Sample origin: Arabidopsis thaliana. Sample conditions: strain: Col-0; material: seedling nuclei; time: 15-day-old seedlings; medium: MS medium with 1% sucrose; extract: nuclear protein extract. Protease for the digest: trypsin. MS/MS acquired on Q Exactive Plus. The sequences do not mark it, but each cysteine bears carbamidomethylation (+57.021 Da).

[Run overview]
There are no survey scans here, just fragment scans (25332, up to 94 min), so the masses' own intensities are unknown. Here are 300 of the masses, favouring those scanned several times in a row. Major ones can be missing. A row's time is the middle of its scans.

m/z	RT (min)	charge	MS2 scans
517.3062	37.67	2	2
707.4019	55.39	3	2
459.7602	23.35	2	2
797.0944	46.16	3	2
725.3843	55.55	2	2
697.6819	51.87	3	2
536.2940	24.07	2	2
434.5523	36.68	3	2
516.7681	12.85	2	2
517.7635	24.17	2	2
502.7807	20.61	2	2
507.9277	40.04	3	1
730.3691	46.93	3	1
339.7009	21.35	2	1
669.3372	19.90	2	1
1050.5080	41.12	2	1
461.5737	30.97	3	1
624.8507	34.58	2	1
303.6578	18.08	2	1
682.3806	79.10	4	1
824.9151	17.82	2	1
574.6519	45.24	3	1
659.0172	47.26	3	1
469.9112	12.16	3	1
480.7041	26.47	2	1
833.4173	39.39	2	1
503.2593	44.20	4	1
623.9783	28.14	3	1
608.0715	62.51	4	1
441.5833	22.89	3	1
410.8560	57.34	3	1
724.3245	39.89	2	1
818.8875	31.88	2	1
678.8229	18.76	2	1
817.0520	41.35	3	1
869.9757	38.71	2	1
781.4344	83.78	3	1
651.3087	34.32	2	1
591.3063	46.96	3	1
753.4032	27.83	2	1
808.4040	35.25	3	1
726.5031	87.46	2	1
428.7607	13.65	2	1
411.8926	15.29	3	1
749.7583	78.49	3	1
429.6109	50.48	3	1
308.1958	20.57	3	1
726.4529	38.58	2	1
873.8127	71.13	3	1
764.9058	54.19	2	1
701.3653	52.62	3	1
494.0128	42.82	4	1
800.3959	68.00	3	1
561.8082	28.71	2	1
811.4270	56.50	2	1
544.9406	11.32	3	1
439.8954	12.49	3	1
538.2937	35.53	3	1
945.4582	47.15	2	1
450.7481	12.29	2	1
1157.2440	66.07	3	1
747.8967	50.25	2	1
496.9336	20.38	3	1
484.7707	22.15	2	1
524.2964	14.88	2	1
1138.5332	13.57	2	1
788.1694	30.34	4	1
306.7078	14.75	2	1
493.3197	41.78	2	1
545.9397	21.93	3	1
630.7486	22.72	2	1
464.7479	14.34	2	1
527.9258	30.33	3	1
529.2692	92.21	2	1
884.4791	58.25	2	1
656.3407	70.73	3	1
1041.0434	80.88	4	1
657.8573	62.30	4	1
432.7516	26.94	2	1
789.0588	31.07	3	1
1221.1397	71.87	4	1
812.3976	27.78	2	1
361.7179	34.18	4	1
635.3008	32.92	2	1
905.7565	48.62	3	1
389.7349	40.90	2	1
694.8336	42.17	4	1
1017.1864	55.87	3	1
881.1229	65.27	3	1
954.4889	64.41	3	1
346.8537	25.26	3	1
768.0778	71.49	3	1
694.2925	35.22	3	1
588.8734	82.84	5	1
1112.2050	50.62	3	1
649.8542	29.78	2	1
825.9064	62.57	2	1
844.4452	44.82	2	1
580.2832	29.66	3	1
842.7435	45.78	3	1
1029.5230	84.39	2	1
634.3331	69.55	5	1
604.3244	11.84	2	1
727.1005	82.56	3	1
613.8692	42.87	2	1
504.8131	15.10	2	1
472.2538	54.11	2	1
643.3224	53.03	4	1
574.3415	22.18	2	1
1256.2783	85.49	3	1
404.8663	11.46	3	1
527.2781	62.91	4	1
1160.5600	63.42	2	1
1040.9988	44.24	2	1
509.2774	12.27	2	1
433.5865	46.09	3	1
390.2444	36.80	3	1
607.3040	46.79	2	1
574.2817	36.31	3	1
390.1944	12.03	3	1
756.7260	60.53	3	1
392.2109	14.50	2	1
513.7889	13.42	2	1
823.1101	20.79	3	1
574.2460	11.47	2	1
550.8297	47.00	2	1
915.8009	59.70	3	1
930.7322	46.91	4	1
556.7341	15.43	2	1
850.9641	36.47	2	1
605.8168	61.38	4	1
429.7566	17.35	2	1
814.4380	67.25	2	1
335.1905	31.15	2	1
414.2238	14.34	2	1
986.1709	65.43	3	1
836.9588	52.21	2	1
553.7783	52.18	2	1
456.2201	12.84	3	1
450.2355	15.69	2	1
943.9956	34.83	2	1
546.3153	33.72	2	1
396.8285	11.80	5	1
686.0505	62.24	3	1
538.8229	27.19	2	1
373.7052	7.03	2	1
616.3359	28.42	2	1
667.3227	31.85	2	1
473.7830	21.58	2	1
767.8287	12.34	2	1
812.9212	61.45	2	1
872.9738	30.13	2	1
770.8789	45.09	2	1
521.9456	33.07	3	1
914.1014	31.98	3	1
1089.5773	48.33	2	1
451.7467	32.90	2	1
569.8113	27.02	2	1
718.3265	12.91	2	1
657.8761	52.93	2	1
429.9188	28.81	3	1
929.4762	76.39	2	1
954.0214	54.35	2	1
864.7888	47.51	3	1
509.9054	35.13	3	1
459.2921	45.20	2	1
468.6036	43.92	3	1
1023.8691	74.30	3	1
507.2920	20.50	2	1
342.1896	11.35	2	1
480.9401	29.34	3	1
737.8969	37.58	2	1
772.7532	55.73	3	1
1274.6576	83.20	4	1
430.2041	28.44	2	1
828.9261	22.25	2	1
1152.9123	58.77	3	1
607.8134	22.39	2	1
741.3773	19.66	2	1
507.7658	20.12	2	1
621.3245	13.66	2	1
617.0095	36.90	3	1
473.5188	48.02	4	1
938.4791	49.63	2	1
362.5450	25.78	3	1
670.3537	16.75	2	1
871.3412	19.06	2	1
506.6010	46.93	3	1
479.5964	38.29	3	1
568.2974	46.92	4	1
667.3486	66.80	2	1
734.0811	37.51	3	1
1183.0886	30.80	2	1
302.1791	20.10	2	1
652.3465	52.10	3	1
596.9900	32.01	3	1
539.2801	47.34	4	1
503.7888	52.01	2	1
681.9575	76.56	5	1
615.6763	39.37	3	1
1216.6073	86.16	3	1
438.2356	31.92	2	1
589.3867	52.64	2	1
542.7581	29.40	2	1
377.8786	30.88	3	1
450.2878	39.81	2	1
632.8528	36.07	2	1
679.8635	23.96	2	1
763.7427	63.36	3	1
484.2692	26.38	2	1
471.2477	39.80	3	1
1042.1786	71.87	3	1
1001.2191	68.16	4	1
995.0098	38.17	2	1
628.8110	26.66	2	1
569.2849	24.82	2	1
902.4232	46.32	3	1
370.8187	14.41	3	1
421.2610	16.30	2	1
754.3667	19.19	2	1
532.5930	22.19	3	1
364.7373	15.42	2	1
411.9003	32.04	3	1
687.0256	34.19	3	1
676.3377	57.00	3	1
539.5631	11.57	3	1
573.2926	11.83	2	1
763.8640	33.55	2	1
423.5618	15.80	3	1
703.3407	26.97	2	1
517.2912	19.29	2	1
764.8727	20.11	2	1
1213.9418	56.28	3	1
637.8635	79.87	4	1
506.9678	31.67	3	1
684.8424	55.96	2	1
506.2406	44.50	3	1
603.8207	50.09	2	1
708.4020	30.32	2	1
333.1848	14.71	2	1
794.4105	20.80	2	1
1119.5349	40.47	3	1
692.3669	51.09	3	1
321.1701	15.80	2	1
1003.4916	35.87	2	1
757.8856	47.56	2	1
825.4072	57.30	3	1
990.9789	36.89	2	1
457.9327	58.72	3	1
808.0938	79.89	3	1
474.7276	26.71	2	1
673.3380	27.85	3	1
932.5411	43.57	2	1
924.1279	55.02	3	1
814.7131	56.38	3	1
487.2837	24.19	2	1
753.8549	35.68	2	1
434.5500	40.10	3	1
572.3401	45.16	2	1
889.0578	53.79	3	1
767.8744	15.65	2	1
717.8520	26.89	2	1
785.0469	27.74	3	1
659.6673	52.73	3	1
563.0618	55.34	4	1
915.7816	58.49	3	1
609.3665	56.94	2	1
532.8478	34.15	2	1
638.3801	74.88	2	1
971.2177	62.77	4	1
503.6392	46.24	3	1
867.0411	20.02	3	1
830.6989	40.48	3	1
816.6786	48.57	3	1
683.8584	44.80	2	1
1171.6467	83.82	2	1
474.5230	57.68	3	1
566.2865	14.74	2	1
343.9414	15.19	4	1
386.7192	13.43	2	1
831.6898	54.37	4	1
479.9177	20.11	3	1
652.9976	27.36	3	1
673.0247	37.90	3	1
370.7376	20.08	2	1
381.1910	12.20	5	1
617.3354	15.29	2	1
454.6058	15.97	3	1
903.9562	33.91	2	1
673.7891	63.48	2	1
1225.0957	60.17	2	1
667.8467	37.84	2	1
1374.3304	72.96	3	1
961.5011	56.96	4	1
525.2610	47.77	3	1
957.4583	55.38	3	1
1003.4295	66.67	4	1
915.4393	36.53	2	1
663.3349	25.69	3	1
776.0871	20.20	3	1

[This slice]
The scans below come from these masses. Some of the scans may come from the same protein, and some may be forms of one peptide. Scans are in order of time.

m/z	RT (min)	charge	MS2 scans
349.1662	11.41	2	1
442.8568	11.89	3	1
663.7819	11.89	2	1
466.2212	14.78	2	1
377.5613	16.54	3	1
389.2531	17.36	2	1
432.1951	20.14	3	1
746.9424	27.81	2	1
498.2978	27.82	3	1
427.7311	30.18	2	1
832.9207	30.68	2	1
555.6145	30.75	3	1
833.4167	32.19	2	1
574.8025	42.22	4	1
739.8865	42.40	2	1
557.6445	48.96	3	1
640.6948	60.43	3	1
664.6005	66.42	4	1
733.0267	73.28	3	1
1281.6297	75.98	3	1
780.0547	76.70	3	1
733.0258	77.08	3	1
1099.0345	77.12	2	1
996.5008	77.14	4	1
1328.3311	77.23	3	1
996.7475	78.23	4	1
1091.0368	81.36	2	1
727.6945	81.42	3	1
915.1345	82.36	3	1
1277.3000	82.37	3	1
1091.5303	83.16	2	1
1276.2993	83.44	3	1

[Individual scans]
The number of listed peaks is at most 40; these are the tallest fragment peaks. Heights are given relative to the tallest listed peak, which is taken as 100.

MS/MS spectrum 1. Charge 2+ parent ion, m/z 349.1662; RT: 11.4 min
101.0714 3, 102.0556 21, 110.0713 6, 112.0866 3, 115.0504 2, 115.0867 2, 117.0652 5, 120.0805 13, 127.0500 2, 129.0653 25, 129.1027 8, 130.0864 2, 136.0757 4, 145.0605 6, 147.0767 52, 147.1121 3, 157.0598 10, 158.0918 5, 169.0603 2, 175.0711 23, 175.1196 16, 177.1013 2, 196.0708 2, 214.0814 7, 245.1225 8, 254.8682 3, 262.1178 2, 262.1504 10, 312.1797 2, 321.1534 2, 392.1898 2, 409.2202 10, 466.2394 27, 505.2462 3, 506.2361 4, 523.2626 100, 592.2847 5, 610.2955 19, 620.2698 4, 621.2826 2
Assigned peaks: {"523.2626": "y5", "147.0767": "a2", "466.2394": "y4", "175.0711": "b2", "610.2955": "y6", "175.1196": "y1", "120.0805": "F immonium", "157.0598": "b2-H2O", "262.1504": "y2", "409.2202": "y3", "245.1225": "y2-NH3", "214.0814": "b3-H2O", "145.0605": "internal-SG", "592.2847": "y6-H2O", "158.0918": "y1-NH3", "117.0652": "internal-SG-CO", "506.2361": "y5-NH3", "505.2462": "y5-H2O", "112.0866": "R-NH3 immonium", "392.1898": "y3-NH3", "127.0500": "internal-SG-H2O", "115.0504": "internal-GG", "262.1178": "internal-GGF"}
Assignment: SSGGFSR - 0.99

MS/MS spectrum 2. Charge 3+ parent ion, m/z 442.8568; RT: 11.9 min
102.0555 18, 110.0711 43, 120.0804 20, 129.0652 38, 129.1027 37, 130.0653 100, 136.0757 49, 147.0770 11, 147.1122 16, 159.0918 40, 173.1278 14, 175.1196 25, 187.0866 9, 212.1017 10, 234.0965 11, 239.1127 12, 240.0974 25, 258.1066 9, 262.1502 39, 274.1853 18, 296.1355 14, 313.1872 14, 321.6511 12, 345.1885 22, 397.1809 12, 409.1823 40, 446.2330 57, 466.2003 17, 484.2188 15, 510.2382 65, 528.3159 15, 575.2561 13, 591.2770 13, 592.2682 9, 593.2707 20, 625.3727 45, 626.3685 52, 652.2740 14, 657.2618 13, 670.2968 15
Assigned peaks: {"510.2382": "y4", "446.2330": "y4-CH4SO", "110.0711": "H immonium", "409.1823": "y3", "159.0918": "W immonium", "262.1502": "y2", "175.1196": "y1", "345.1885": "y3-CH4SO", "593.2707": "y5-CH4SO", "466.2003": "b5-H2O", "670.2968": "b6", "484.2188": "b5", "652.2740": "b6-H2O", "296.1355": "b3", "657.2618": "y5", "397.1809": "b4"}
Assignment: GTHTSWM[Oxidation]TM[Oxidation]SR - 0.99

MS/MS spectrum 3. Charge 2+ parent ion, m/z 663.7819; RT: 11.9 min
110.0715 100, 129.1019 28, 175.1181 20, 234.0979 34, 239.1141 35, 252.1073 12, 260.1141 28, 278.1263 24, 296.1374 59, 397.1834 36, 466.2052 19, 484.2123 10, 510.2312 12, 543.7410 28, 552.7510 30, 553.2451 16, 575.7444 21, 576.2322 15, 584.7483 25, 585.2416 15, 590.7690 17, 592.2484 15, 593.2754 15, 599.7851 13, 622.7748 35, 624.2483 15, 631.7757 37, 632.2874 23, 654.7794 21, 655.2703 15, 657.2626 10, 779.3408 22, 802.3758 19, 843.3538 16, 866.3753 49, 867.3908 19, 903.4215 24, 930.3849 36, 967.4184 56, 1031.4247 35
The same neutral mass as scan 2, in a different charge state and at about the same time. Recurring here: that scan's b3, b4, b5, y1, y4 and y5.
Assigned peaks: {"110.0715": "H immonium", "296.1374": "b3", "866.3753": "y7-CH4SO", "397.1834": "b4", "930.3849": "y7", "239.1141": "internal-TH", "1031.4247": "y8", "552.7510": "y9-CH4SO++", "584.7483": "y9++", "278.1263": "b3-H2O", "575.7444": "y9-H2O++", "654.7794": "p-H2O++", "175.1181": "y1", "466.2052": "b5-H2O", "843.3538": "y6", "576.2322": "y9-NH3++", "655.2703": "p-NH3++", "510.2312": "y4", "484.2123": "b5", "657.2626": "y5"}
Assignment: GTHTSWM[Oxidation]TM[Oxidation]SR - 0.99

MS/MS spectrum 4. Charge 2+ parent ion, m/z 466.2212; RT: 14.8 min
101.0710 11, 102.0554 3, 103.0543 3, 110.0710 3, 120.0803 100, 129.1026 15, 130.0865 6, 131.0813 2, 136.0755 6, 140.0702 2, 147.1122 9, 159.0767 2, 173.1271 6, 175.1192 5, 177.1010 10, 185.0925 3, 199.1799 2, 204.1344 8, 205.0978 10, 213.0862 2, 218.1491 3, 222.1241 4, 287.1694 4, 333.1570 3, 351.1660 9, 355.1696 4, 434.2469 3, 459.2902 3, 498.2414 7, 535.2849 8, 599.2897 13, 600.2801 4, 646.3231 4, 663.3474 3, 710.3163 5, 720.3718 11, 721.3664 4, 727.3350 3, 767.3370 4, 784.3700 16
Assigned peaks: {"120.0803": "F immonium", "784.3700": "y7", "129.1026": "y1-H2O", "599.2897": "y5", "720.3718": "y7-CH4SO", "101.0710": "Q immonium", "205.0978": "b2", "177.1010": "a2", "147.1122": "y1", "351.1660": "y3", "204.1344": "y2", "498.2414": "y4", "130.0865": "y1-NH3", "710.3163": "y6-NH3", "767.3370": "y7-NH3", "355.1696": "y6-H2O++", "727.3350": "y6", "333.1570": "b3", "663.3474": "y6-CH4SO"}
Assignment: FGQTFM[Oxidation]GK - 0.99

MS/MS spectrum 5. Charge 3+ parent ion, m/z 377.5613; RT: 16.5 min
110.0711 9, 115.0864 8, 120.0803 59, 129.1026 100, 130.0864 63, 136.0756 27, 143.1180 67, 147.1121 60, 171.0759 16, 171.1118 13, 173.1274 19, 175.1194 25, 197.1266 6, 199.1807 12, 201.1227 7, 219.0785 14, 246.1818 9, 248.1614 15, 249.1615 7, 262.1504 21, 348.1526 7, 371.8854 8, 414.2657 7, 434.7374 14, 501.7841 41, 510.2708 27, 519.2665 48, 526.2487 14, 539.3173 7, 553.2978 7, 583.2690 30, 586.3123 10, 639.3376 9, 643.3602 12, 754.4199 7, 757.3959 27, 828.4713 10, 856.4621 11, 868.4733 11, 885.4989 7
Assigned peaks: {"129.1026": "y1-H2O", "130.0864": "y1-NH3", "147.1121": "y1", "120.0803": "F immonium", "501.7841": "y8++", "434.7374": "b7-NH3++", "868.4733": "b7-NH3", "586.3123": "y5", "246.1818": "y2", "371.8854": "p-NH3+++", "885.4989": "b7", "414.2657": "b3-H2O", "754.4199": "b6-NH3"}
Assignment: KFRLPENVK - 0.99

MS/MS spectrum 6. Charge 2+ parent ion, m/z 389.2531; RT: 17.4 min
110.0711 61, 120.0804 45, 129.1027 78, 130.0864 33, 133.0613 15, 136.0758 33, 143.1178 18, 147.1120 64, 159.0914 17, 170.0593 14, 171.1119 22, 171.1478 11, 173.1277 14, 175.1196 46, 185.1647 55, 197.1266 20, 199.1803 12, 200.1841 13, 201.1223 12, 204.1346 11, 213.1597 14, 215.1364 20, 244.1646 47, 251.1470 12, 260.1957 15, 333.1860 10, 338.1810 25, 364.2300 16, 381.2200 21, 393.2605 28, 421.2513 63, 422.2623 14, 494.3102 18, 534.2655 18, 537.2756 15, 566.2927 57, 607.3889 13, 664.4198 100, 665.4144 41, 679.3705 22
Assigned peaks: {"129.1027": "y1-H2O", "147.1120": "y1", "421.2513": "internal-GLLH", "110.0711": "H immonium", "244.1646": "y2", "130.0864": "y1-NH3", "171.1119": "b2", "381.2200": "y3", "143.1178": "a2", "494.3102": "y4", "364.2300": "internal-LLH", "607.3889": "y5"}
Assignment: IGLLHPK - 0.99

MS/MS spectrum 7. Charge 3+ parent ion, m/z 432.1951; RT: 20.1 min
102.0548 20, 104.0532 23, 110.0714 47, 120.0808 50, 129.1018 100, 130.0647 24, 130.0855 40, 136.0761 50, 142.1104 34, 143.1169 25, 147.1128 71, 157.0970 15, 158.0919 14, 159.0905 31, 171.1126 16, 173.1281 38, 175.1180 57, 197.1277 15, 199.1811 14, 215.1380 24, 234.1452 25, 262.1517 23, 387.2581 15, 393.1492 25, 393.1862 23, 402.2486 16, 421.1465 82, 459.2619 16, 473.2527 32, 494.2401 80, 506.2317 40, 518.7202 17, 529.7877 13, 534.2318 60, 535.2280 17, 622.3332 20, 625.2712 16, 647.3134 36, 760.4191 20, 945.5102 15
Compared with scan 2, the neutral mass is about 31.99 Da lighter. Recurring here: scan 2's y1 and y2. Moved by the same mass: that scan's y5 to 625.2712.
Assigned peaks: {"494.2401": "y4", "175.1180": "y1", "110.0714": "H immonium", "159.0905": "W immonium", "104.0532": "M immonium", "393.1862": "y3", "262.1517": "y2", "625.2712": "y5", "158.0919": "y1-NH3"}
Assignment: GTHTSWMTMSR - 0.99

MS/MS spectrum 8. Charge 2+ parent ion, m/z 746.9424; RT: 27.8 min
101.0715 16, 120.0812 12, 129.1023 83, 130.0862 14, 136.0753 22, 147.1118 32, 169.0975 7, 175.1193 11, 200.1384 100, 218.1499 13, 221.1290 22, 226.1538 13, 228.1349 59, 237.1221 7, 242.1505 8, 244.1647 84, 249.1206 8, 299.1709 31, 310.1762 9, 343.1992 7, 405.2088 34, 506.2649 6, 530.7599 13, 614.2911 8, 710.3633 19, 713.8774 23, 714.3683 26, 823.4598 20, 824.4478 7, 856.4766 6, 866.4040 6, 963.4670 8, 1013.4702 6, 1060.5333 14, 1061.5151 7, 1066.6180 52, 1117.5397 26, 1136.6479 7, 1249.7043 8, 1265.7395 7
Assigned peaks: {"200.1384": "a2", "244.1647": "y2", "129.1023": "y1-H2O", "228.1349": "b2", "1066.6180": "y9", "147.1118": "y1", "299.1709": "b3", "101.0715": "Q immonium", "130.0862": "y1-NH3", "226.1538": "y2-H2O", "1249.7043": "b11", "242.1505": "internal-QI", "1136.6479": "b10", "1265.7395": "y11", "856.4766": "y7"}
Assignment: NIAKPIIEEQIPK - 0.99

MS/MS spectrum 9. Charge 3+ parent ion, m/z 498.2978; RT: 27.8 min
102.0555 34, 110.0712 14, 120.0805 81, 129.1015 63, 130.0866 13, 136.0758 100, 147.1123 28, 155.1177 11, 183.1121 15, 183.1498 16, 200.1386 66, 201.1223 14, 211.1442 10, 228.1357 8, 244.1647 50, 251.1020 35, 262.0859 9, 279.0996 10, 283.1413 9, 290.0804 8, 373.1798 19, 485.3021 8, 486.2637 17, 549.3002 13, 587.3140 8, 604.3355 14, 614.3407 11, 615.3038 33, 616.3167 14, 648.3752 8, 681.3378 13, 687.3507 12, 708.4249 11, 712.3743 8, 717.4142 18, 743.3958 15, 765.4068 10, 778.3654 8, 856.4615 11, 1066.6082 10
Same neutral mass as scan 8, at another charge and at about the same time. Shared peaks include scan 8's b2, y1, y2, y7 and y9.
Assigned peaks: {"200.1386": "a2", "129.1015": "y1-H2O", "244.1647": "y2", "102.0555": "E immonium", "147.1123": "y1", "743.3958": "y6", "130.0866": "y1-NH3", "856.4615": "y7", "614.3407": "y5", "1066.6082": "y9", "228.1357": "b2", "485.3021": "y4"}
Assignment: NIAKPIIEEQIPK - 0.99

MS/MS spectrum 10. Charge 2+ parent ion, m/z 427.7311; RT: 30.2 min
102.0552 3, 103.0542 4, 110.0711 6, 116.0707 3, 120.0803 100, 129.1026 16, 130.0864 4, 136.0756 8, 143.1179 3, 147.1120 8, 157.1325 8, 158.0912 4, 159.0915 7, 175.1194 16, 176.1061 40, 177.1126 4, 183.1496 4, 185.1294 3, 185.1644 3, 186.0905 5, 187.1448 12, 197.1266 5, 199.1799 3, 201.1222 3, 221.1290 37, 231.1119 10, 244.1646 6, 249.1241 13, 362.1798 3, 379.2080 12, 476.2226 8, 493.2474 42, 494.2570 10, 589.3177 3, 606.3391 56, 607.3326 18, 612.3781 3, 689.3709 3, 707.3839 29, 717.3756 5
Assigned peaks: {"120.0803": "F immonium", "606.3391": "y5", "493.2474": "y4", "221.1290": "a2", "707.3839": "y6", "175.1194": "y1", "249.1241": "b2", "379.2080": "y3", "231.1119": "b2-H2O", "476.2226": "y4-NH3", "158.0912": "y1-NH3", "362.1798": "y3-NH3", "589.3177": "y5-NH3", "689.3709": "y6-H2O"}
Assignment: FTINGFR - 0.99

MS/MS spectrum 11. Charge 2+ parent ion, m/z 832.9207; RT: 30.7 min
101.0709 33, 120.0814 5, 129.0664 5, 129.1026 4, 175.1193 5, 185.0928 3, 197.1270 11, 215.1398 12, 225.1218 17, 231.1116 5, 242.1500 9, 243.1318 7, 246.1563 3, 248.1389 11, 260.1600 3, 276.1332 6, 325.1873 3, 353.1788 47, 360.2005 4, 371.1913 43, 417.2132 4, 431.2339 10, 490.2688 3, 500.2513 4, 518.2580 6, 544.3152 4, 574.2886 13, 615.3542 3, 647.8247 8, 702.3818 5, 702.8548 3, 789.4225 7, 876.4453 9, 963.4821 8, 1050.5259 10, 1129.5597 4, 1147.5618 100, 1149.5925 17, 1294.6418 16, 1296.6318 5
Assigned peaks: {"1147.5618": "y12", "353.1788": "b3-H2O", "371.1913": "b3", "101.0709": "Q immonium", "225.1218": "b2-H2O", "1294.6418": "y13", "574.2886": "y12++", "215.1398": "a2", "248.1389": "internal-QF-CO", "1050.5259": "y11", "431.2339": "y4", "876.4453": "y9", "242.1500": "internal-LQ", "963.4821": "y10", "647.8247": "y13++", "789.4225": "y8", "243.1318": "b2", "276.1332": "internal-QF", "518.2580": "b4", "120.0814": "F immonium", "175.1193": "y1", "702.3818": "y7", "500.2513": "b4-H2O", "360.2005": "y3", "1129.5597": "y12-H2O", "544.3152": "y5", "246.1563": "y2", "185.0928": "internal-PS", "615.3542": "y6", "702.8548": "y14-H2O++"}
Assignment: ELQFPSSSSSAIANAR - 0.99

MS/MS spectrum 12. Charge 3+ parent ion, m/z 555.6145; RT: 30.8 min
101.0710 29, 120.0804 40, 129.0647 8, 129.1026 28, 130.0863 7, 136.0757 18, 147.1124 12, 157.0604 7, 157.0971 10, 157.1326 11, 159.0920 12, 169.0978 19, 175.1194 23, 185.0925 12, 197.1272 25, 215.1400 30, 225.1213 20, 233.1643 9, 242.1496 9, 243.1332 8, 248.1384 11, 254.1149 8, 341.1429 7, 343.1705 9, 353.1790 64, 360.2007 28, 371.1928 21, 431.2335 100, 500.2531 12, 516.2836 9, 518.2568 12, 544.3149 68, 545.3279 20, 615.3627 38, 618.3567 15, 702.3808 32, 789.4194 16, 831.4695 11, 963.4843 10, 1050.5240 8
Same neutral mass as scan 11, in a different charge state and at about the same time. The peaks in common include scan 11's y3, y4, y5, y6, y7, y8, y10 and y11.
Assigned peaks: {"431.2335": "y4", "544.3149": "y5", "353.1790": "b3-H2O", "120.0804": "F immonium", "615.3627": "y6", "702.3808": "y7", "215.1400": "a2", "101.0710": "Q immonium", "360.2007": "y3", "175.1194": "y1", "371.1928": "b3", "225.1213": "b2-H2O", "789.4194": "y8", "185.0925": "internal-PS", "518.2568": "b4", "500.2531": "b4-H2O", "963.4843": "y10", "157.0971": "internal-PS-CO", "242.1496": "internal-LQ", "343.1705": "y3-NH3", "1050.5240": "y11", "243.1332": "b2"}
Assignment: ELQFPSSSSSAIANAR - 0.99

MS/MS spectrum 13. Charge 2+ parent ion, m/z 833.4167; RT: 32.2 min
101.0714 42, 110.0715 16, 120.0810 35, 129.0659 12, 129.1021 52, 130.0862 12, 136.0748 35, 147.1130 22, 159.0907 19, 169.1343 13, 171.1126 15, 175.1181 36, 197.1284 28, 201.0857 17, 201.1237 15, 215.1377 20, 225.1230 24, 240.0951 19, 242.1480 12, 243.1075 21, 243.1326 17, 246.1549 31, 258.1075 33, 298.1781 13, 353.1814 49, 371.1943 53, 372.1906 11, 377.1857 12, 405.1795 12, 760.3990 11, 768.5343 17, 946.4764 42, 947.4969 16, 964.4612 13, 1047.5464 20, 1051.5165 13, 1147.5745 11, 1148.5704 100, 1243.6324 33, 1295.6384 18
Compared with scan 11, this peptide measures about 0.99 Da heavier. The peaks in common include that scan's b2, b3, y1 and y2. Shifted by that mass: scan 11's y10 to 964.4612, y11 to 1051.5165, y12 to 1148.5704, y13 to 1295.6384.
Assigned peaks: {"1148.5704": "y12", "371.1943": "b3", "353.1814": "b3-H2O", "946.4764": "y10-H2O", "101.0714": "Q immonium", "175.1181": "y1", "120.0810": "F immonium", "258.1075": "internal-AN[Deamidated]A", "246.1549": "y2", "225.1230": "b2-H2O", "215.1377": "a2", "1295.6384": "y13", "243.1326": "b2", "1051.5165": "y11", "964.4612": "y10", "242.1480": "internal-LQ"}
Assignment: ELQFPSSSSSAIAN[Deamidated]AR - 0.70 / something unlisted - 0.30

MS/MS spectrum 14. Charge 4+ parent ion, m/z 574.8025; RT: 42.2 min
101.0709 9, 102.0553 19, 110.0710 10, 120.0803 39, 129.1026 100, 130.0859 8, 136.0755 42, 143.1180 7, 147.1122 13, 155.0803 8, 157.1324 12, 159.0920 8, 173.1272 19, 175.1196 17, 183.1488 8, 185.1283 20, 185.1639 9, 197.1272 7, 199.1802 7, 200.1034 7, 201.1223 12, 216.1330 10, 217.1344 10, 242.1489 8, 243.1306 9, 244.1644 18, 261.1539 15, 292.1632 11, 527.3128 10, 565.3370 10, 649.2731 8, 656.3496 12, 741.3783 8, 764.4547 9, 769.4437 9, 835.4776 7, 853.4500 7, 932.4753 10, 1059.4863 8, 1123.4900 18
Assigned peaks: {"129.1026": "y1-H2O", "136.0755": "Y immonium", "120.0803": "F immonium", "102.0553": "E immonium", "244.1644": "y2", "1123.4900": "y9", "147.1122": "y1", "656.3496": "b6", "527.3128": "b5", "769.4437": "b7", "1059.4863": "y9-CH4SO", "130.0859": "y1-NH3", "649.2731": "y5"}
Assignment: GKLEVELLYKPFTEEEM[Oxidation]PK - 0.90

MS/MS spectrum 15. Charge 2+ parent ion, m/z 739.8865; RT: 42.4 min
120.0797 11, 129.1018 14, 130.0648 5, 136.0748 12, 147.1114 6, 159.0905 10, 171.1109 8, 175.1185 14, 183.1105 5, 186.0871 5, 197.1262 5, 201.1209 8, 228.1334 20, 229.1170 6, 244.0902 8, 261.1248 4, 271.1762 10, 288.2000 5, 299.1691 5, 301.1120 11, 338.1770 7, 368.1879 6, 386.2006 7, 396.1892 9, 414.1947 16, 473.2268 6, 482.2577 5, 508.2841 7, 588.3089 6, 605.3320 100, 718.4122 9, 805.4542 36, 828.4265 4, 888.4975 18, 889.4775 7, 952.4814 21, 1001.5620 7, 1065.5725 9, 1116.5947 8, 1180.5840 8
Assigned peaks: {"605.3320": "y5", "805.4542": "y7", "952.4814": "y8", "228.1334": "b3", "414.1947": "b5", "175.1185": "y1", "136.0748": "Y immonium", "301.1120": "internal-GGAD", "271.1762": "a4", "396.1892": "b5-H2O", "718.4122": "y6", "1065.5725": "y9", "1116.5947": "y10-CH4SO", "1180.5840": "y10", "244.0902": "internal-GAD", "201.1209": "internal-SI", "171.1109": "b2", "1001.5620": "y9-CH4SO", "508.2841": "y4", "338.1770": "y2", "386.2006": "a5", "229.1170": "internal-DL", "588.3089": "y5-NH3", "299.1691": "b4", "183.1105": "internal-SI-H2O", "186.0871": "internal-GGA", "261.1248": "internal-LM[Oxidation]"}
Assignment: LGGADLM[Oxidation]SIPGLYR - 0.99

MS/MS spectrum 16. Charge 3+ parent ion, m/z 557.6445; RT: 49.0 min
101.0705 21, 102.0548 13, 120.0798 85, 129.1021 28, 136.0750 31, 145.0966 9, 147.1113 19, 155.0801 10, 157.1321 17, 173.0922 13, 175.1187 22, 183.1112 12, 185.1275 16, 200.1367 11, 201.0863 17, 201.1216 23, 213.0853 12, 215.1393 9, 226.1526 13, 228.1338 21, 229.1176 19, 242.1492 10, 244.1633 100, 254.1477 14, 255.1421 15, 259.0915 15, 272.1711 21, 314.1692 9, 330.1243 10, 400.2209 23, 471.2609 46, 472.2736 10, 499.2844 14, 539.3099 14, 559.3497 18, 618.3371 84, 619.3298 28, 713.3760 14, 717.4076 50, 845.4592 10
Assigned peaks: {"244.1633": "a3", "120.0798": "F immonium", "618.3371": "y5", "717.4076": "y6", "471.2609": "y4", "400.2209": "b4", "201.1216": "internal-TV", "175.1187": "y1", "272.1711": "y2", "101.0705": "Q immonium", "228.1338": "internal-VQ", "229.1176": "internal-DL", "255.1421": "y2-NH3", "254.1477": "b3-H2O", "713.3760": "b7", "499.2844": "b5", "173.0922": "b2", "183.1112": "internal-TV-H2O", "242.1492": "internal-LQ", "155.0801": "b2-H2O", "845.4592": "y7", "314.1692": "internal-VVD", "145.0966": "a2"}
Assignment: ATVQVVDLQVFAQPR - 0.99

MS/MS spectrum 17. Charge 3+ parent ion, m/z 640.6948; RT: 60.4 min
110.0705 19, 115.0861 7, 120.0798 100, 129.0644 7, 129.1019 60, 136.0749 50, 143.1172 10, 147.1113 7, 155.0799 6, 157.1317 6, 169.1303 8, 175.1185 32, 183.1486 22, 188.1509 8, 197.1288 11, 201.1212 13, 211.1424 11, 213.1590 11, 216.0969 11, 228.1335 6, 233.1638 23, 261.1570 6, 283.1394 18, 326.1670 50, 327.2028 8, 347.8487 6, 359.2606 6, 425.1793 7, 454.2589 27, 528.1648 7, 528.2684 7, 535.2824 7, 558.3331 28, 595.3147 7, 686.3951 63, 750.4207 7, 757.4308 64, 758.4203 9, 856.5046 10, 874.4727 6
Assigned peaks: {"120.0798": "F immonium", "757.4308": "y8", "686.3951": "y7", "136.0749": "Y immonium", "175.1185": "y1", "558.3331": "y5", "283.1394": "a2", "201.1212": "internal-VT", "213.1590": "internal-LV", "216.0969": "internal-TN", "856.5046": "y9", "327.2028": "internal-NLV", "425.1793": "b3", "129.0644": "internal-AG", "750.4207": "b6", "228.1335": "internal-NL"}
Assignment: YFNLVLVTNVAGAGNIVR - 0.90

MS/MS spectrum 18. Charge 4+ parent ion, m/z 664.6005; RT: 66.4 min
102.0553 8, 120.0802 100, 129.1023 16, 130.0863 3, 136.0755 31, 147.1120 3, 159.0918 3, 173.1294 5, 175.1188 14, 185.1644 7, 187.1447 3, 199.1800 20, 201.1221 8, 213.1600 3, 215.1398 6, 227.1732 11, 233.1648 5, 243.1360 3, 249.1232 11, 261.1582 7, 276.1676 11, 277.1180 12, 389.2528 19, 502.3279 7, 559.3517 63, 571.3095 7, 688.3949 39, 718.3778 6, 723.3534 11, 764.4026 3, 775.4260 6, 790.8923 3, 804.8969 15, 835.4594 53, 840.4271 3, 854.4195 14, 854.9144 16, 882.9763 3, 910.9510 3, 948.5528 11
Assigned peaks: {"120.0802": "F immonium", "559.3517": "y5", "835.4594": "y7", "688.3949": "y6", "136.0755": "Y immonium", "199.1800": "internal-LI-CO", "389.2528": "y3", "854.9144": "b15++ isotope", "804.8969": "b14++", "175.1188": "y1", "854.4195": "b15++", "277.1180": "internal-FE", "276.1676": "y2", "723.3534": "b13++", "249.1232": "internal-FE-CO", "948.5528": "y8", "227.1732": "internal-LI", "102.0553": "E immonium", "502.3279": "y4", "261.1582": "internal-IF", "185.1644": "internal-VI-CO", "571.3095": "b5", "215.1398": "internal-IT", "718.3778": "b6", "233.1648": "internal-IF-CO", "187.1447": "internal-IT-CO", "910.9510": "b16++", "213.1600": "internal-VI", "243.1360": "internal-EI"}
Assignment: KAEEIFGGDNRDLYVIFEGLITR - 0.99

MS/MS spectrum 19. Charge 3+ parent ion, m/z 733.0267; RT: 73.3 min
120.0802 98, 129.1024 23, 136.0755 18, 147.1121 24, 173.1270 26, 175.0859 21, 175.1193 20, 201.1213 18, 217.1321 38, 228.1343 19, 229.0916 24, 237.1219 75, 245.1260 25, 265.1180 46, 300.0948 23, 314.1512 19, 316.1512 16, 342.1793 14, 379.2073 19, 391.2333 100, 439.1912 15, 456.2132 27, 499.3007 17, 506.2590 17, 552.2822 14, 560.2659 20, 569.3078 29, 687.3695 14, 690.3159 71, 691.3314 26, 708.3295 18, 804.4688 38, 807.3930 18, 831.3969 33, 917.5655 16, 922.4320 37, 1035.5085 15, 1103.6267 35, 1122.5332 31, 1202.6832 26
Assigned peaks: {"391.2333": "y3", "120.0802": "F immonium", "690.3159": "y5-H2O", "217.1321": "internal-PF-CO", "922.4320": "y7", "831.3969": "b7", "1122.5332": "y9", "569.3078": "b5", "456.2132": "b4", "173.1270": "internal-SL-CO", "245.1260": "internal-PF", "147.1121": "y1", "229.0916": "internal-NN", "129.1024": "y1-H2O", "560.2659": "internal-PFSLD", "228.1343": "b2", "708.3295": "y5", "807.3930": "y6", "201.1213": "internal-SL", "506.2590": "y4", "316.1512": "internal-SLD", "1035.5085": "y8", "439.1912": "b4-NH3", "552.2822": "b5-NH3", "342.1793": "b3"}
Assignment: INNNIFDPFSLDVW[Oxidation]DPFK - 0.90

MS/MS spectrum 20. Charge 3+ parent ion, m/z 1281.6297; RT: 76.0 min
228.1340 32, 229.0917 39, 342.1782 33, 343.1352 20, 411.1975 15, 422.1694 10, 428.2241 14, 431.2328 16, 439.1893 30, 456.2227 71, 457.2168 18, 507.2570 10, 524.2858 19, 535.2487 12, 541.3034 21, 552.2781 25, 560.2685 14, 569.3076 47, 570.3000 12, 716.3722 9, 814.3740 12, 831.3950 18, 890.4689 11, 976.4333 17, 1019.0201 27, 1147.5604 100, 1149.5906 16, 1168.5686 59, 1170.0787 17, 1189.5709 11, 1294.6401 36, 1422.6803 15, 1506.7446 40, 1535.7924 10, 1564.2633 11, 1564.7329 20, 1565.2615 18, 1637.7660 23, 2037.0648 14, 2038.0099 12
Assigned peaks: {"1147.5604": "y12", "456.2227": "b4", "1168.5686": "y21-H2O++", "569.3076": "b5", "1506.7446": "y27++", "229.0917": "internal-NN", "1294.6401": "y13", "342.1782": "b3", "228.1340": "b2", "439.1893": "b4-NH3", "1019.0201": "y19++", "552.2781": "b5-NH3", "1637.7660": "y29++", "343.1352": "internal-NNN", "831.3950": "b7", "431.2328": "y4", "1422.6803": "y14", "428.2241": "a4", "560.2685": "internal-PFSLD", "2037.0648": "y19", "814.3740": "b7-NH3", "1564.2633": "y28++", "1535.7924": "y15", "716.3722": "b6"}
Assignment: INNNIFDPFSLDVW[Oxidation]DPFKELQFPSSSSSAIANAR - 0.35 / something unlisted - 0.65

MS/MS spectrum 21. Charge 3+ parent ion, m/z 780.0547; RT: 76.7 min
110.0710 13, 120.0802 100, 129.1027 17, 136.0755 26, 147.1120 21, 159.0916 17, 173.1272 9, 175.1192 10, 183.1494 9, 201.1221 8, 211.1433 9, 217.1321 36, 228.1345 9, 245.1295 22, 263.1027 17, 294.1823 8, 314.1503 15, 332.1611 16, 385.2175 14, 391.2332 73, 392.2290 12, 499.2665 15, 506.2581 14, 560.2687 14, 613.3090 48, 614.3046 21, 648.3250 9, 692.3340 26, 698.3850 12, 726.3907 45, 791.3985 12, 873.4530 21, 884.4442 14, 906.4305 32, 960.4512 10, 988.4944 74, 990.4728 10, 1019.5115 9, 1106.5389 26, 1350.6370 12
Compared with scan 19, this peptide measures about 141.08 Da heavier. The peaks in common include that scan's y1, y3 and y4.
Assigned peaks: {"120.0802": "F immonium", "988.4944": "b8", "391.2332": "y3", "613.3090": "b5", "726.3907": "b6", "217.1321": "internal-PF-CO", "906.4305": "y7", "1106.5389": "y9", "692.3340": "y5", "245.1295": "internal-PF", "147.1120": "y1", "873.4530": "b7", "263.1027": "internal-FD", "159.0916": "W immonium", "129.1027": "y1-H2O", "332.1611": "internal-PFS", "314.1503": "internal-PFS-H2O", "499.2665": "b4", "560.2687": "internal-PFSLD", "385.2175": "b3", "506.2581": "y4", "791.3985": "y6", "173.1272": "internal-SL-CO", "1019.5115": "y8", "228.1345": "internal-NI", "294.1823": "y2", "201.1221": "internal-SL"}
Assignment: RIN[Deamidated]NNIFDPFSLDVWDPFK - 0.85 / RINN[Deamidated]NIFDPFSLDVWDPFK - 0.10
The site of the modification is ambiguous.

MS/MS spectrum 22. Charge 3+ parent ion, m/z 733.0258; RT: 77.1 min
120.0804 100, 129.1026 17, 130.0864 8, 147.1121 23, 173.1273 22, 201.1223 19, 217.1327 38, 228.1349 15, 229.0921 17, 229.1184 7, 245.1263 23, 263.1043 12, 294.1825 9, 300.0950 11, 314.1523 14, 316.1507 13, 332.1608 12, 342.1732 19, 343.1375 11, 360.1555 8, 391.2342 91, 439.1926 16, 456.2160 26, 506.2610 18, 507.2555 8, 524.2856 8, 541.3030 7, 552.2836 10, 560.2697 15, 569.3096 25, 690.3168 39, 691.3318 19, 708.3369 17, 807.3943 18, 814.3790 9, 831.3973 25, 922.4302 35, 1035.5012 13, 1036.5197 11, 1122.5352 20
The same precursor as scan 19, but 4 min later. The peaks in common include scan 19's y1, y3, y4, y5, y6, y7, y8 and y9.
Assigned peaks: {"120.0804": "F immonium", "391.2342": "y3", "690.3168": "y5-H2O", "217.1327": "internal-PF-CO", "922.4302": "y7", "456.2160": "b4", "569.3096": "b5", "831.3973": "b7", "147.1121": "y1", "245.1263": "internal-PF", "173.1273": "internal-SL-CO", "1122.5352": "y9", "201.1223": "internal-SL", "342.1732": "b3", "807.3943": "y6", "506.2610": "y4", "129.1026": "y1-H2O", "229.0921": "internal-NN", "708.3369": "y5", "439.1926": "b4-NH3", "560.2697": "internal-PFSLD", "228.1349": "b2", "314.1523": "internal-PFS-H2O", "1035.5012": "y8", "316.1507": "internal-SLD", "263.1043": "internal-FD", "332.1608": "internal-PFS", "343.1375": "internal-NNN", "552.2836": "b5-NH3", "814.3790": "b7-NH3", "294.1825": "y2", "360.1555": "internal-FDP", "130.0864": "y1-NH3", "229.1184": "internal-LD"}
Assignment: INNNIFDPFSLDVW[Oxidation]DPFK - 0.90

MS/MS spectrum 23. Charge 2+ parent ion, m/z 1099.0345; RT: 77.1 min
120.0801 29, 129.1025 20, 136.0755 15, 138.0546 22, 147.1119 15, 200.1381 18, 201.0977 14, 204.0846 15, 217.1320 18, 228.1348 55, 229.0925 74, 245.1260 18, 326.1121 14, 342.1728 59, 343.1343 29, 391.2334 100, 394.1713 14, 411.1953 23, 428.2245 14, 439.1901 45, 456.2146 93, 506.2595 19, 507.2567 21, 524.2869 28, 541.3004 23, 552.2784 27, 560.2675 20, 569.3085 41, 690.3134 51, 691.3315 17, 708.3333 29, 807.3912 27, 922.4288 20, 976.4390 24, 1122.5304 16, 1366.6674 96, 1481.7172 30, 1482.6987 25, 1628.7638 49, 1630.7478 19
Same neutral mass as scan 22, at another charge and at about the same time. Recurring here: that scan's b5, y1, y3, y4, y5, y6, y7 and y9.
Assigned peaks: {"391.2334": "y3", "1366.6674": "y11", "456.2146": "b4", "229.0925": "internal-NN", "342.1728": "b3", "228.1348": "b2", "690.3134": "y5-H2O", "1628.7638": "y13", "439.1901": "b4-NH3", "569.3085": "b5", "1481.7172": "y12", "708.3333": "y5", "120.0801": "F immonium", "343.1343": "internal-NNN", "807.3912": "y6", "552.2784": "b5-NH3", "560.2675": "internal-PFSLD", "129.1025": "y1-H2O", "922.4288": "y7", "506.2595": "y4", "200.1381": "a2", "245.1260": "internal-PF", "217.1320": "internal-PF-CO", "1122.5304": "y9", "147.1119": "y1", "428.2245": "a4", "201.0977": "internal-NN-CO"}
Assignment: INNNIFDPFSLDVW[Oxidation]DPFK - 0.90

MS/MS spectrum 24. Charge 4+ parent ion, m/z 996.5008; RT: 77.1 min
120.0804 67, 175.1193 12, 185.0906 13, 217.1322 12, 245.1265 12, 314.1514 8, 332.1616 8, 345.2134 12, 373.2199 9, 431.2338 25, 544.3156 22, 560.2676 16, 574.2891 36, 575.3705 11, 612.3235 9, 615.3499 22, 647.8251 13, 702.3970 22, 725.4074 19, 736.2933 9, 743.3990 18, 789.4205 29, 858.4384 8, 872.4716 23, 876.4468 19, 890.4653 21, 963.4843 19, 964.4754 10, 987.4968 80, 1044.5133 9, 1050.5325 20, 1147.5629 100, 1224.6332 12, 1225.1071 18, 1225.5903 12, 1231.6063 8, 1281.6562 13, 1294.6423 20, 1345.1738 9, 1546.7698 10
Relative to scan 11, this peptide measures about 2318.15 Da heavier. Recurring here: scan 11's y8, y9, y10, y11, y12, y12++, y13 and y13++.
Assigned peaks: {"1147.5629": "y12", "987.4968": "b8", "120.0804": "F immonium", "574.2891": "y12++", "789.4205": "y8", "431.2338": "y4", "872.4716": "b7", "702.3970": "y7", "615.3499": "y6", "544.3156": "y5", "1050.5325": "y11", "1294.6423": "y13", "963.4843": "y10", "725.4074": "b6", "876.4468": "y9", "560.2676": "internal-PFSLD", "647.8251": "y13++", "185.0906": "internal-PS", "175.1193": "y1", "217.1322": "internal-PF-CO", "245.1265": "internal-PF", "1546.7698": "b13", "1345.1738": "b22++", "612.3235": "b5", "1231.6063": "b10", "332.1616": "internal-PFS", "314.1514": "internal-PFS-H2O", "858.4384": "y9-H2O"}
Assignment: RINNNIFDPFSLDVWDPFKELQFPSSSSSAIANAR - 0.99

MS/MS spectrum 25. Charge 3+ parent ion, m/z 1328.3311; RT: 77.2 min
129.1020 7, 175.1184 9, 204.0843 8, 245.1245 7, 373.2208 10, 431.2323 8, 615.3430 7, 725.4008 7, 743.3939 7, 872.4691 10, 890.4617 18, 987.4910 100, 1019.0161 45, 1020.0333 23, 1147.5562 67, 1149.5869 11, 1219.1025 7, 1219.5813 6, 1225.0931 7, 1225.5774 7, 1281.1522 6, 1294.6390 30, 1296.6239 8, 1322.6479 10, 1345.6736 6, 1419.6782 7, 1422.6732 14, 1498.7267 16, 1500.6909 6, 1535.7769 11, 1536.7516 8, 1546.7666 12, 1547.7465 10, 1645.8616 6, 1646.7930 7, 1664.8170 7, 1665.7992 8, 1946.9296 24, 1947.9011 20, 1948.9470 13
Same neutral mass as scan 24, in a different charge state and at about the same time. Shared peaks include that scan's b7, b8, b13, y1, y4, y6, y12 and y13.
Assigned peaks: {"987.4910": "b8", "1147.5562": "y12", "1019.0161": "y19++", "1294.6390": "y13", "1946.9296": "b16", "1498.7267": "y27++", "1422.6732": "y14", "1546.7666": "b13", "1535.7769": "y15", "872.4691": "b7", "1547.7465": "y28-NH3++", "1322.6479": "p-NH3+++", "373.2208": "internal-PFK", "175.1184": "y1", "431.2323": "y4", "1219.1025": "y22++", "1646.7930": "y16-H2O", "1664.8170": "y16", "725.4008": "b6", "615.3430": "y6", "1281.1522": "b21++"}
Assignment: RINNNIFDPFSLDVWDPFKELQFPSSSSSAIANAR - 0.90

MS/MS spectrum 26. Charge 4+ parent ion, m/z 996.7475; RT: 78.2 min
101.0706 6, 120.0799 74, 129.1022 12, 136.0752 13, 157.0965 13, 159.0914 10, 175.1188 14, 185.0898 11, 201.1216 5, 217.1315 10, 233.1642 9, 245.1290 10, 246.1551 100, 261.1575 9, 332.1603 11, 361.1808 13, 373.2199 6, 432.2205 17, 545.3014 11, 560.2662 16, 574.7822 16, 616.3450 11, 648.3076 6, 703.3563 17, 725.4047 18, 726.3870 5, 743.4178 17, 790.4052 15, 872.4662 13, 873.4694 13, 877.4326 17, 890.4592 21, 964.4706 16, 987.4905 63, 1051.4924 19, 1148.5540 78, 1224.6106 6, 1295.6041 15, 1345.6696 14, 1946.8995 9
Compared with scan 24, this peptide measures about 0.99 Da heavier. The peaks in common include that scan's b6, b7, b8 and y1. Moved by the same mass: that scan's y4 to 432.2205, y5 to 545.3014, y6 to 616.3450, y8 to 790.4052, y9 to 877.4326.
Assigned peaks: {"246.1551": "y2", "1148.5540": "y12", "120.0799": "F immonium", "987.4905": "b8", "1051.4924": "y11", "725.4047": "b6", "877.4326": "y9", "432.2205": "y4", "560.2662": "internal-PFSLD", "964.4706": "y10", "574.7822": "y12++", "790.4052": "y8", "1295.6041": "y13", "175.1188": "y1", "873.4694": "b7 isotope", "361.1808": "y3", "872.4662": "b7", "157.0965": "internal-PS-CO", "616.3450": "y6", "545.3014": "y5", "185.0898": "internal-PS", "332.1603": "internal-PFS", "217.1315": "internal-PF-CO", "245.1290": "internal-PF", "159.0914": "W immonium", "233.1642": "internal-IF-CO", "261.1575": "internal-IF", "648.3076": "y13++", "373.2199": "internal-PFK", "1224.6106": "b20++", "101.0706": "Q immonium", "201.1216": "internal-SL"}
Assignment: RINNNIFDPFSLDVWDPFKELQFPSSSSSAIAN[Deamidated]AR - 0.90

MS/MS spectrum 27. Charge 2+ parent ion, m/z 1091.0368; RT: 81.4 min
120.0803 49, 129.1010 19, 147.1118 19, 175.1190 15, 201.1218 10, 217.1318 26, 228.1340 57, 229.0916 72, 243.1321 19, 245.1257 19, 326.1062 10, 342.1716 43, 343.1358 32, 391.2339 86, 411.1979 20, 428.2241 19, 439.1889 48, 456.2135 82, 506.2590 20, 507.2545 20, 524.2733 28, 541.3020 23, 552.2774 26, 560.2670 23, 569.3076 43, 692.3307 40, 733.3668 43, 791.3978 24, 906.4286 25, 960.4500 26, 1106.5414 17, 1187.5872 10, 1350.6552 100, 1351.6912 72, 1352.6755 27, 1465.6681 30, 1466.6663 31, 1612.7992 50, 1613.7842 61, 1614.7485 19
Against scan 23, the neutral mass is about 16.00 Da lighter. The peaks in common include scan 23's b2, b3, b4, b5, y1, y3 and y4. Shifted by that mass: scan 23's y5 to 692.3307, y6 to 791.3978, y7 to 906.4286, y9 to 1106.5414, y11 to 1350.6552.
Assigned peaks: {"1350.6552": "y11", "391.2339": "y3", "456.2135": "b4", "229.0916": "internal-NN", "228.1340": "b2", "1612.7992": "y13", "120.0803": "F immonium", "439.1889": "b4-NH3", "733.3668": "y12++", "569.3076": "b5", "342.1716": "b3", "692.3307": "y5", "343.1358": "internal-NNN", "1466.6663": "y12 isotope", "1465.6681": "y12", "217.1318": "internal-PF-CO", "552.2774": "b5-NH3", "906.4286": "y7", "791.3978": "y6", "560.2670": "internal-PFSLD", "541.3020": "a5", "506.2590": "y4", "147.1118": "y1", "428.2241": "a4", "129.1010": "y1-H2O", "245.1257": "internal-PF", "1106.5414": "y9", "201.1218": "internal-SL"}
Assignment: INNNIFDPFSLDVWDPFK - 0.99

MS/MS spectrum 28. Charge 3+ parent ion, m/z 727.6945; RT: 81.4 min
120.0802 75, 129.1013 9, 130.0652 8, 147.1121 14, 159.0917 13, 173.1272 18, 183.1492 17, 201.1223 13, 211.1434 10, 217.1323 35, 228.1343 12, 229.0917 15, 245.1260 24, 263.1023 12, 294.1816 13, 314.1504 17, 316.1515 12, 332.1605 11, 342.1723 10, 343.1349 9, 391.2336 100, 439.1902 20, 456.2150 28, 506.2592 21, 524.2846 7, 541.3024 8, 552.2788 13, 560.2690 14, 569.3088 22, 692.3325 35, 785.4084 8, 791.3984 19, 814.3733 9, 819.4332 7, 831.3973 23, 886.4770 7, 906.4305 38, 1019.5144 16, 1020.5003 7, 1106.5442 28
The same neutral mass as scan 27, in a different charge state and at about the same time. Shared peaks include scan 27's b5, y1, y3, y4, y5, y6, y7 and y9.
Assigned peaks: {"391.2336": "y3", "120.0802": "F immonium", "906.4305": "y7", "217.1323": "internal-PF-CO", "692.3325": "y5", "1106.5442": "y9", "456.2150": "b4", "245.1260": "internal-PF", "831.3973": "b7", "569.3088": "b5", "506.2592": "y4", "439.1902": "b4-NH3", "791.3984": "y6", "173.1272": "internal-SL-CO", "314.1504": "internal-PFS-H2O", "1019.5144": "y8", "229.0917": "internal-NN", "147.1121": "y1", "560.2690": "internal-PFSLD", "159.0917": "W immonium", "201.1223": "internal-SL", "294.1816": "y2", "552.2788": "b5-NH3", "316.1515": "internal-SLD", "263.1023": "internal-FD", "228.1343": "b2", "332.1605": "internal-PFS", "342.1723": "b3", "343.1349": "internal-NNN", "129.1013": "y1-H2O", "814.3733": "b7-NH3", "541.3024": "a5"}
Assignment: INNNIFDPFSLDVWDPFK - 0.99

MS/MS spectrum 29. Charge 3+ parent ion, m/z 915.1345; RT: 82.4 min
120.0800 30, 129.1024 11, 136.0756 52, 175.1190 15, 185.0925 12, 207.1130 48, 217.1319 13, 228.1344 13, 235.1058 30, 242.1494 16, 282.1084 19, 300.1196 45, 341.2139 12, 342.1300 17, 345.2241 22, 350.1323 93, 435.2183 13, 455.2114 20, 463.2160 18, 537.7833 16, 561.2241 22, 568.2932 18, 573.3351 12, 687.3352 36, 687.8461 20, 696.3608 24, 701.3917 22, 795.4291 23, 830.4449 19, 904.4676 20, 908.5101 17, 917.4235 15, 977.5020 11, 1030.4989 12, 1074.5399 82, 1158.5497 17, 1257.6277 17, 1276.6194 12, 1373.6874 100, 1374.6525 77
Assigned peaks: {"1373.6874": "y12", "350.1323": "b3", "1074.5399": "y9", "207.1130": "a2", "300.1196": "internal-PSD", "687.3352": "y12++", "120.0800": "F immonium", "235.1058": "b2", "345.2241": "y3", "701.3917": "y6", "455.2114": "internal-LPDE", "282.1084": "internal-PSD-H2O", "830.4449": "y7", "463.2160": "b4", "568.2932": "internal-PDELL", "342.1300": "internal-PDE", "1158.5497": "b10", "1257.6277": "b11", "242.1494": "internal-LQ", "537.7833": "y9++", "175.1190": "y1", "917.4235": "b8", "228.1344": "internal-QV", "185.0925": "internal-PS", "573.3351": "y5", "1276.6194": "y11", "1030.4989": "b9", "977.5020": "y8"}
Assignment: SFDLPDELLQVLPSDPFEQLDVAR - 0.99

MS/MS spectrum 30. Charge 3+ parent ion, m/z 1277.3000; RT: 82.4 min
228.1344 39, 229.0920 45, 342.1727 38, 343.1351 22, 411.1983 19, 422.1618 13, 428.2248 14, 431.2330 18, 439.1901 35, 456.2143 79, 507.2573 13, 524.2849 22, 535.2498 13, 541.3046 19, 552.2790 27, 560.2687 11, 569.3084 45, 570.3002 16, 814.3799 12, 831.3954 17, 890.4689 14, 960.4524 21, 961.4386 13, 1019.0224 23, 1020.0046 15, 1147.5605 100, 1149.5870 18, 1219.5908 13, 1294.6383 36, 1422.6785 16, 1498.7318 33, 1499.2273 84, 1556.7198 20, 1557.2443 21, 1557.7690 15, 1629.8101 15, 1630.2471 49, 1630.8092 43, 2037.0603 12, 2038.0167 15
Assigned peaks: {"1147.5605": "y12", "1499.2273": "y27++ isotope", "456.2143": "b4", "569.3084": "b5", "229.0920": "internal-NN", "228.1344": "b2", "342.1727": "b3", "1294.6383": "y13", "439.1901": "b4-NH3", "1498.7318": "y27++", "552.2790": "b5-NH3", "1019.0224": "y19++", "343.1351": "internal-NNN", "541.3046": "a5", "431.2330": "y4", "831.3954": "b7", "1422.6785": "y14", "1629.8101": "y29++", "428.2248": "a4", "2037.0603": "y19", "814.3799": "b7-NH3", "560.2687": "internal-PFSLD"}
Assignment: INNNIFDPFSLDVWDPFKELQFPSSSSSAIANAR as its M+3 isotope - 0.90

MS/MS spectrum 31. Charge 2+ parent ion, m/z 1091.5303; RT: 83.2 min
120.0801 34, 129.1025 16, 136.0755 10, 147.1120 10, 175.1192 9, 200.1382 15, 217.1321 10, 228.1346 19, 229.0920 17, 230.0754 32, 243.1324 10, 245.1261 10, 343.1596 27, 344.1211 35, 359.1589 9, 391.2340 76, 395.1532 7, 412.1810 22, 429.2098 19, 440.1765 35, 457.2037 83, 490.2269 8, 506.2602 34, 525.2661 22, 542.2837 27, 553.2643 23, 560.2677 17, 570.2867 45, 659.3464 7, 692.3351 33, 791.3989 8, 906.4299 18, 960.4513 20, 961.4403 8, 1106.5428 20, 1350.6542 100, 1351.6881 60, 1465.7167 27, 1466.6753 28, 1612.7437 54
Compared with scan 28, this peptide measures about 0.98 Da heavier. The peaks in common include that scan's b2, y1, y3, y4, y5, y6, y7 and y9. Moved by the same mass: scan 28's b3 to 343.1596, b4 to 457.2037, b5 to 570.2867.
Assigned peaks: {"1350.6542": "y11", "457.2037": "b4", "391.2340": "y3", "1612.7437": "y13", "570.2867": "b5", "440.1765": "b4-NH3", "344.1211": "internal-NN[Deamidated]N", "120.0801": "F immonium", "506.2602": "y4", "692.3351": "y5", "230.0754": "internal-NN[Deamidated]", "343.1596": "b3", "1465.7167": "y12", "553.2643": "b5-NH3", "1106.5428": "y9", "228.1346": "b2", "429.2098": "a4", "906.4299": "y7", "560.2677": "internal-PFSLD", "129.1025": "y1-H2O", "200.1382": "a2", "245.1261": "internal-PF", "217.1321": "internal-PF-CO", "147.1120": "y1", "791.3989": "y6", "490.2269": "internal-N[Deamidated]NIF"}
Assignment: INN[Deamidated]NIFDPFSLDVWDPFK - 0.80 / IN[Deamidated]NNIFDPFSLDVWDPFK - 0.15
The site of the modification is ambiguous.

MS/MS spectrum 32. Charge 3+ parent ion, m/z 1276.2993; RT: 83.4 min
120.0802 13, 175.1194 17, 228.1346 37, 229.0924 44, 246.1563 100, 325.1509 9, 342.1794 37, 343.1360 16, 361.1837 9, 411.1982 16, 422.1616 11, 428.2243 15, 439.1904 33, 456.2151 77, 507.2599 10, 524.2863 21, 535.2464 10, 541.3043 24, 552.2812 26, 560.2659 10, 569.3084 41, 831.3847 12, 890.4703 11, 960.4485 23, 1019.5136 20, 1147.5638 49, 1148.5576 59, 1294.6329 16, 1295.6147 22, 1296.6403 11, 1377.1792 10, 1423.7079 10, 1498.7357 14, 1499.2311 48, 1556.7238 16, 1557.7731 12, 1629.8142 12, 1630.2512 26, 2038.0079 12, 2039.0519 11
Compared with scan 25, the neutral mass is about 156.10 Da lighter. The peaks in common include that scan's y1, y12, y13 and y27++. Shifted by that mass: scan 25's b6 to 569.3084 (b5 here), b8 to 831.3847 (b7 here).
Assigned peaks: {"246.1563": "y2", "456.2151": "b4", "1148.5576": "y12 isotope", "1147.5638": "y12", "1499.2311": "y27++ isotope", "229.0924": "internal-NN", "569.3084": "b5", "228.1346": "b2", "342.1794": "b3", "439.1904": "b4-NH3", "552.2812": "b5-NH3", "175.1194": "y1", "343.1360": "internal-NNN", "1294.6329": "y13", "428.2243": "a4", "1498.7357": "y27++", "120.0802": "F immonium", "1629.8142": "y29++", "831.3847": "b7", "1423.7079": "b24-H2O++", "325.1509": "b3-NH3"}
Assignment: INNNIFDPFSLDVWDPFKELQFPSSSSSAIANAR - 0.90

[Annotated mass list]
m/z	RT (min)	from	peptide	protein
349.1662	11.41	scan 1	SSGGFSR	HSP17.6A
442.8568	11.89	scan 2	GTHTSWM[Oxidation]TM[Oxidation]SR	EXPA6
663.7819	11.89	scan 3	GTHTSWM[Oxidation]TM[Oxidation]SR	EXPA6
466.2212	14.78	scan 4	FGQTFM[Oxidation]GK	EXPA6
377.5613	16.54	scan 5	KFRLPENVK	HSP17.6A
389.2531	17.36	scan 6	IGLLHPK	SYT1
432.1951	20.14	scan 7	GTHTSWMTMSR	EXPA6
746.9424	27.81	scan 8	NIAKPIIEEQIPK	SYT1
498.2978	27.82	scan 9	NIAKPIIEEQIPK	SYT1
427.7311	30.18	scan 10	FTINGFR	EXPA6
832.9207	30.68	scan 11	ELQFPSSSSSAIANAR	HSP17.6A
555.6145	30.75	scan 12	ELQFPSSSSSAIANAR	HSP17.6A
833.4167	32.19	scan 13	ELQFPSSSSSAIAN[Deamidated]AR (uncertain)	HSP17.6A, if the peptide is right
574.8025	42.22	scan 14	GKLEVELLYKPFTEEEM[Oxidation]PK	SYT1
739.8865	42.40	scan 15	LGGADLM[Oxidation]SIPGLYR	SYT1
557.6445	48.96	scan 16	ATVQVVDLQVFAQPR	SYT1
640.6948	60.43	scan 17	YFNLVLVTNVAGAGNIVR	EXPA6
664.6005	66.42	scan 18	KAEEIFGGDNRDLYVIFEGLITR	At4g15545
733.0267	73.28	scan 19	INNNIFDPFSLDVW[Oxidation]DPFK	HSP17.6A
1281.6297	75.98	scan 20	INNNIFDPFSLDVW[Oxidation]DPFKELQFPSSSSSAIANAR (only a guess)	HSP17.6A, if the peptide is right
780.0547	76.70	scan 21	RIN[Deamidated]NNIFDPFSLDVWDPFK (site uncertain)	HSP17.6A
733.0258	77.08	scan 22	INNNIFDPFSLDVW[Oxidation]DPFK	HSP17.6A
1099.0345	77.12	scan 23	INNNIFDPFSLDVW[Oxidation]DPFK	HSP17.6A
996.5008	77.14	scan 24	RINNNIFDPFSLDVWDPFKELQFPSSSSSAIANAR	HSP17.6A
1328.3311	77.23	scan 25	RINNNIFDPFSLDVWDPFKELQFPSSSSSAIANAR	HSP17.6A
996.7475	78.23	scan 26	RINNNIFDPFSLDVWDPFKELQFPSSSSSAIAN[Deamidated]AR	HSP17.6A
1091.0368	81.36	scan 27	INNNIFDPFSLDVWDPFK	HSP17.6A
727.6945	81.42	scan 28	INNNIFDPFSLDVWDPFK	HSP17.6A
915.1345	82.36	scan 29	SFDLPDELLQVLPSDPFEQLDVAR	At4g15545
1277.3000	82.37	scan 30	INNNIFDPFSLDVWDPFKELQFPSSSSSAIANAR as its M+3 isotope	HSP17.6A
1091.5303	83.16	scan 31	INN[Deamidated]NIFDPFSLDVWDPFK (site uncertain)	HSP17.6A
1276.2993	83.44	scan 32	INNNIFDPFSLDVWDPFKELQFPSSSSSAIANAR	HSP17.6A

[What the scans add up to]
- Scans 1, 5, 11, 12, 19, 21, 22, 23, 24, 25, 26, 27, 28, 30, 31 and 32: 7 peptides of 17.6 kDa class I heat shock protein 1 (HSP17.6A, Q9XIE3). These scans cover residues 13-47 and 104-119 of its 155 residues. Scans 13 and 20 may belong here too.
- Scans 2, 3, 4, 7, 10 and 17: 4 peptides of Expansin-A6 (EXPA6, Q38865). These scans cover residues 166-190, 195-205 and 246-253 of its 257 residues.
- Scans 6, 8, 9, 14, 15 and 16: 5 peptides of Synaptotagmin-1 (SYT1, Q9SKR2). These scans cover residues 95-107, 165-179, 211-224, 382-400 and 492-498 of its 541 residues.
- Scans 18 and 29: 2 peptides of Uncharacterized protein At4g15545 (At4g15545, Q93W28). These scans cover residues 21-44 and 312-334 of its 337 residues.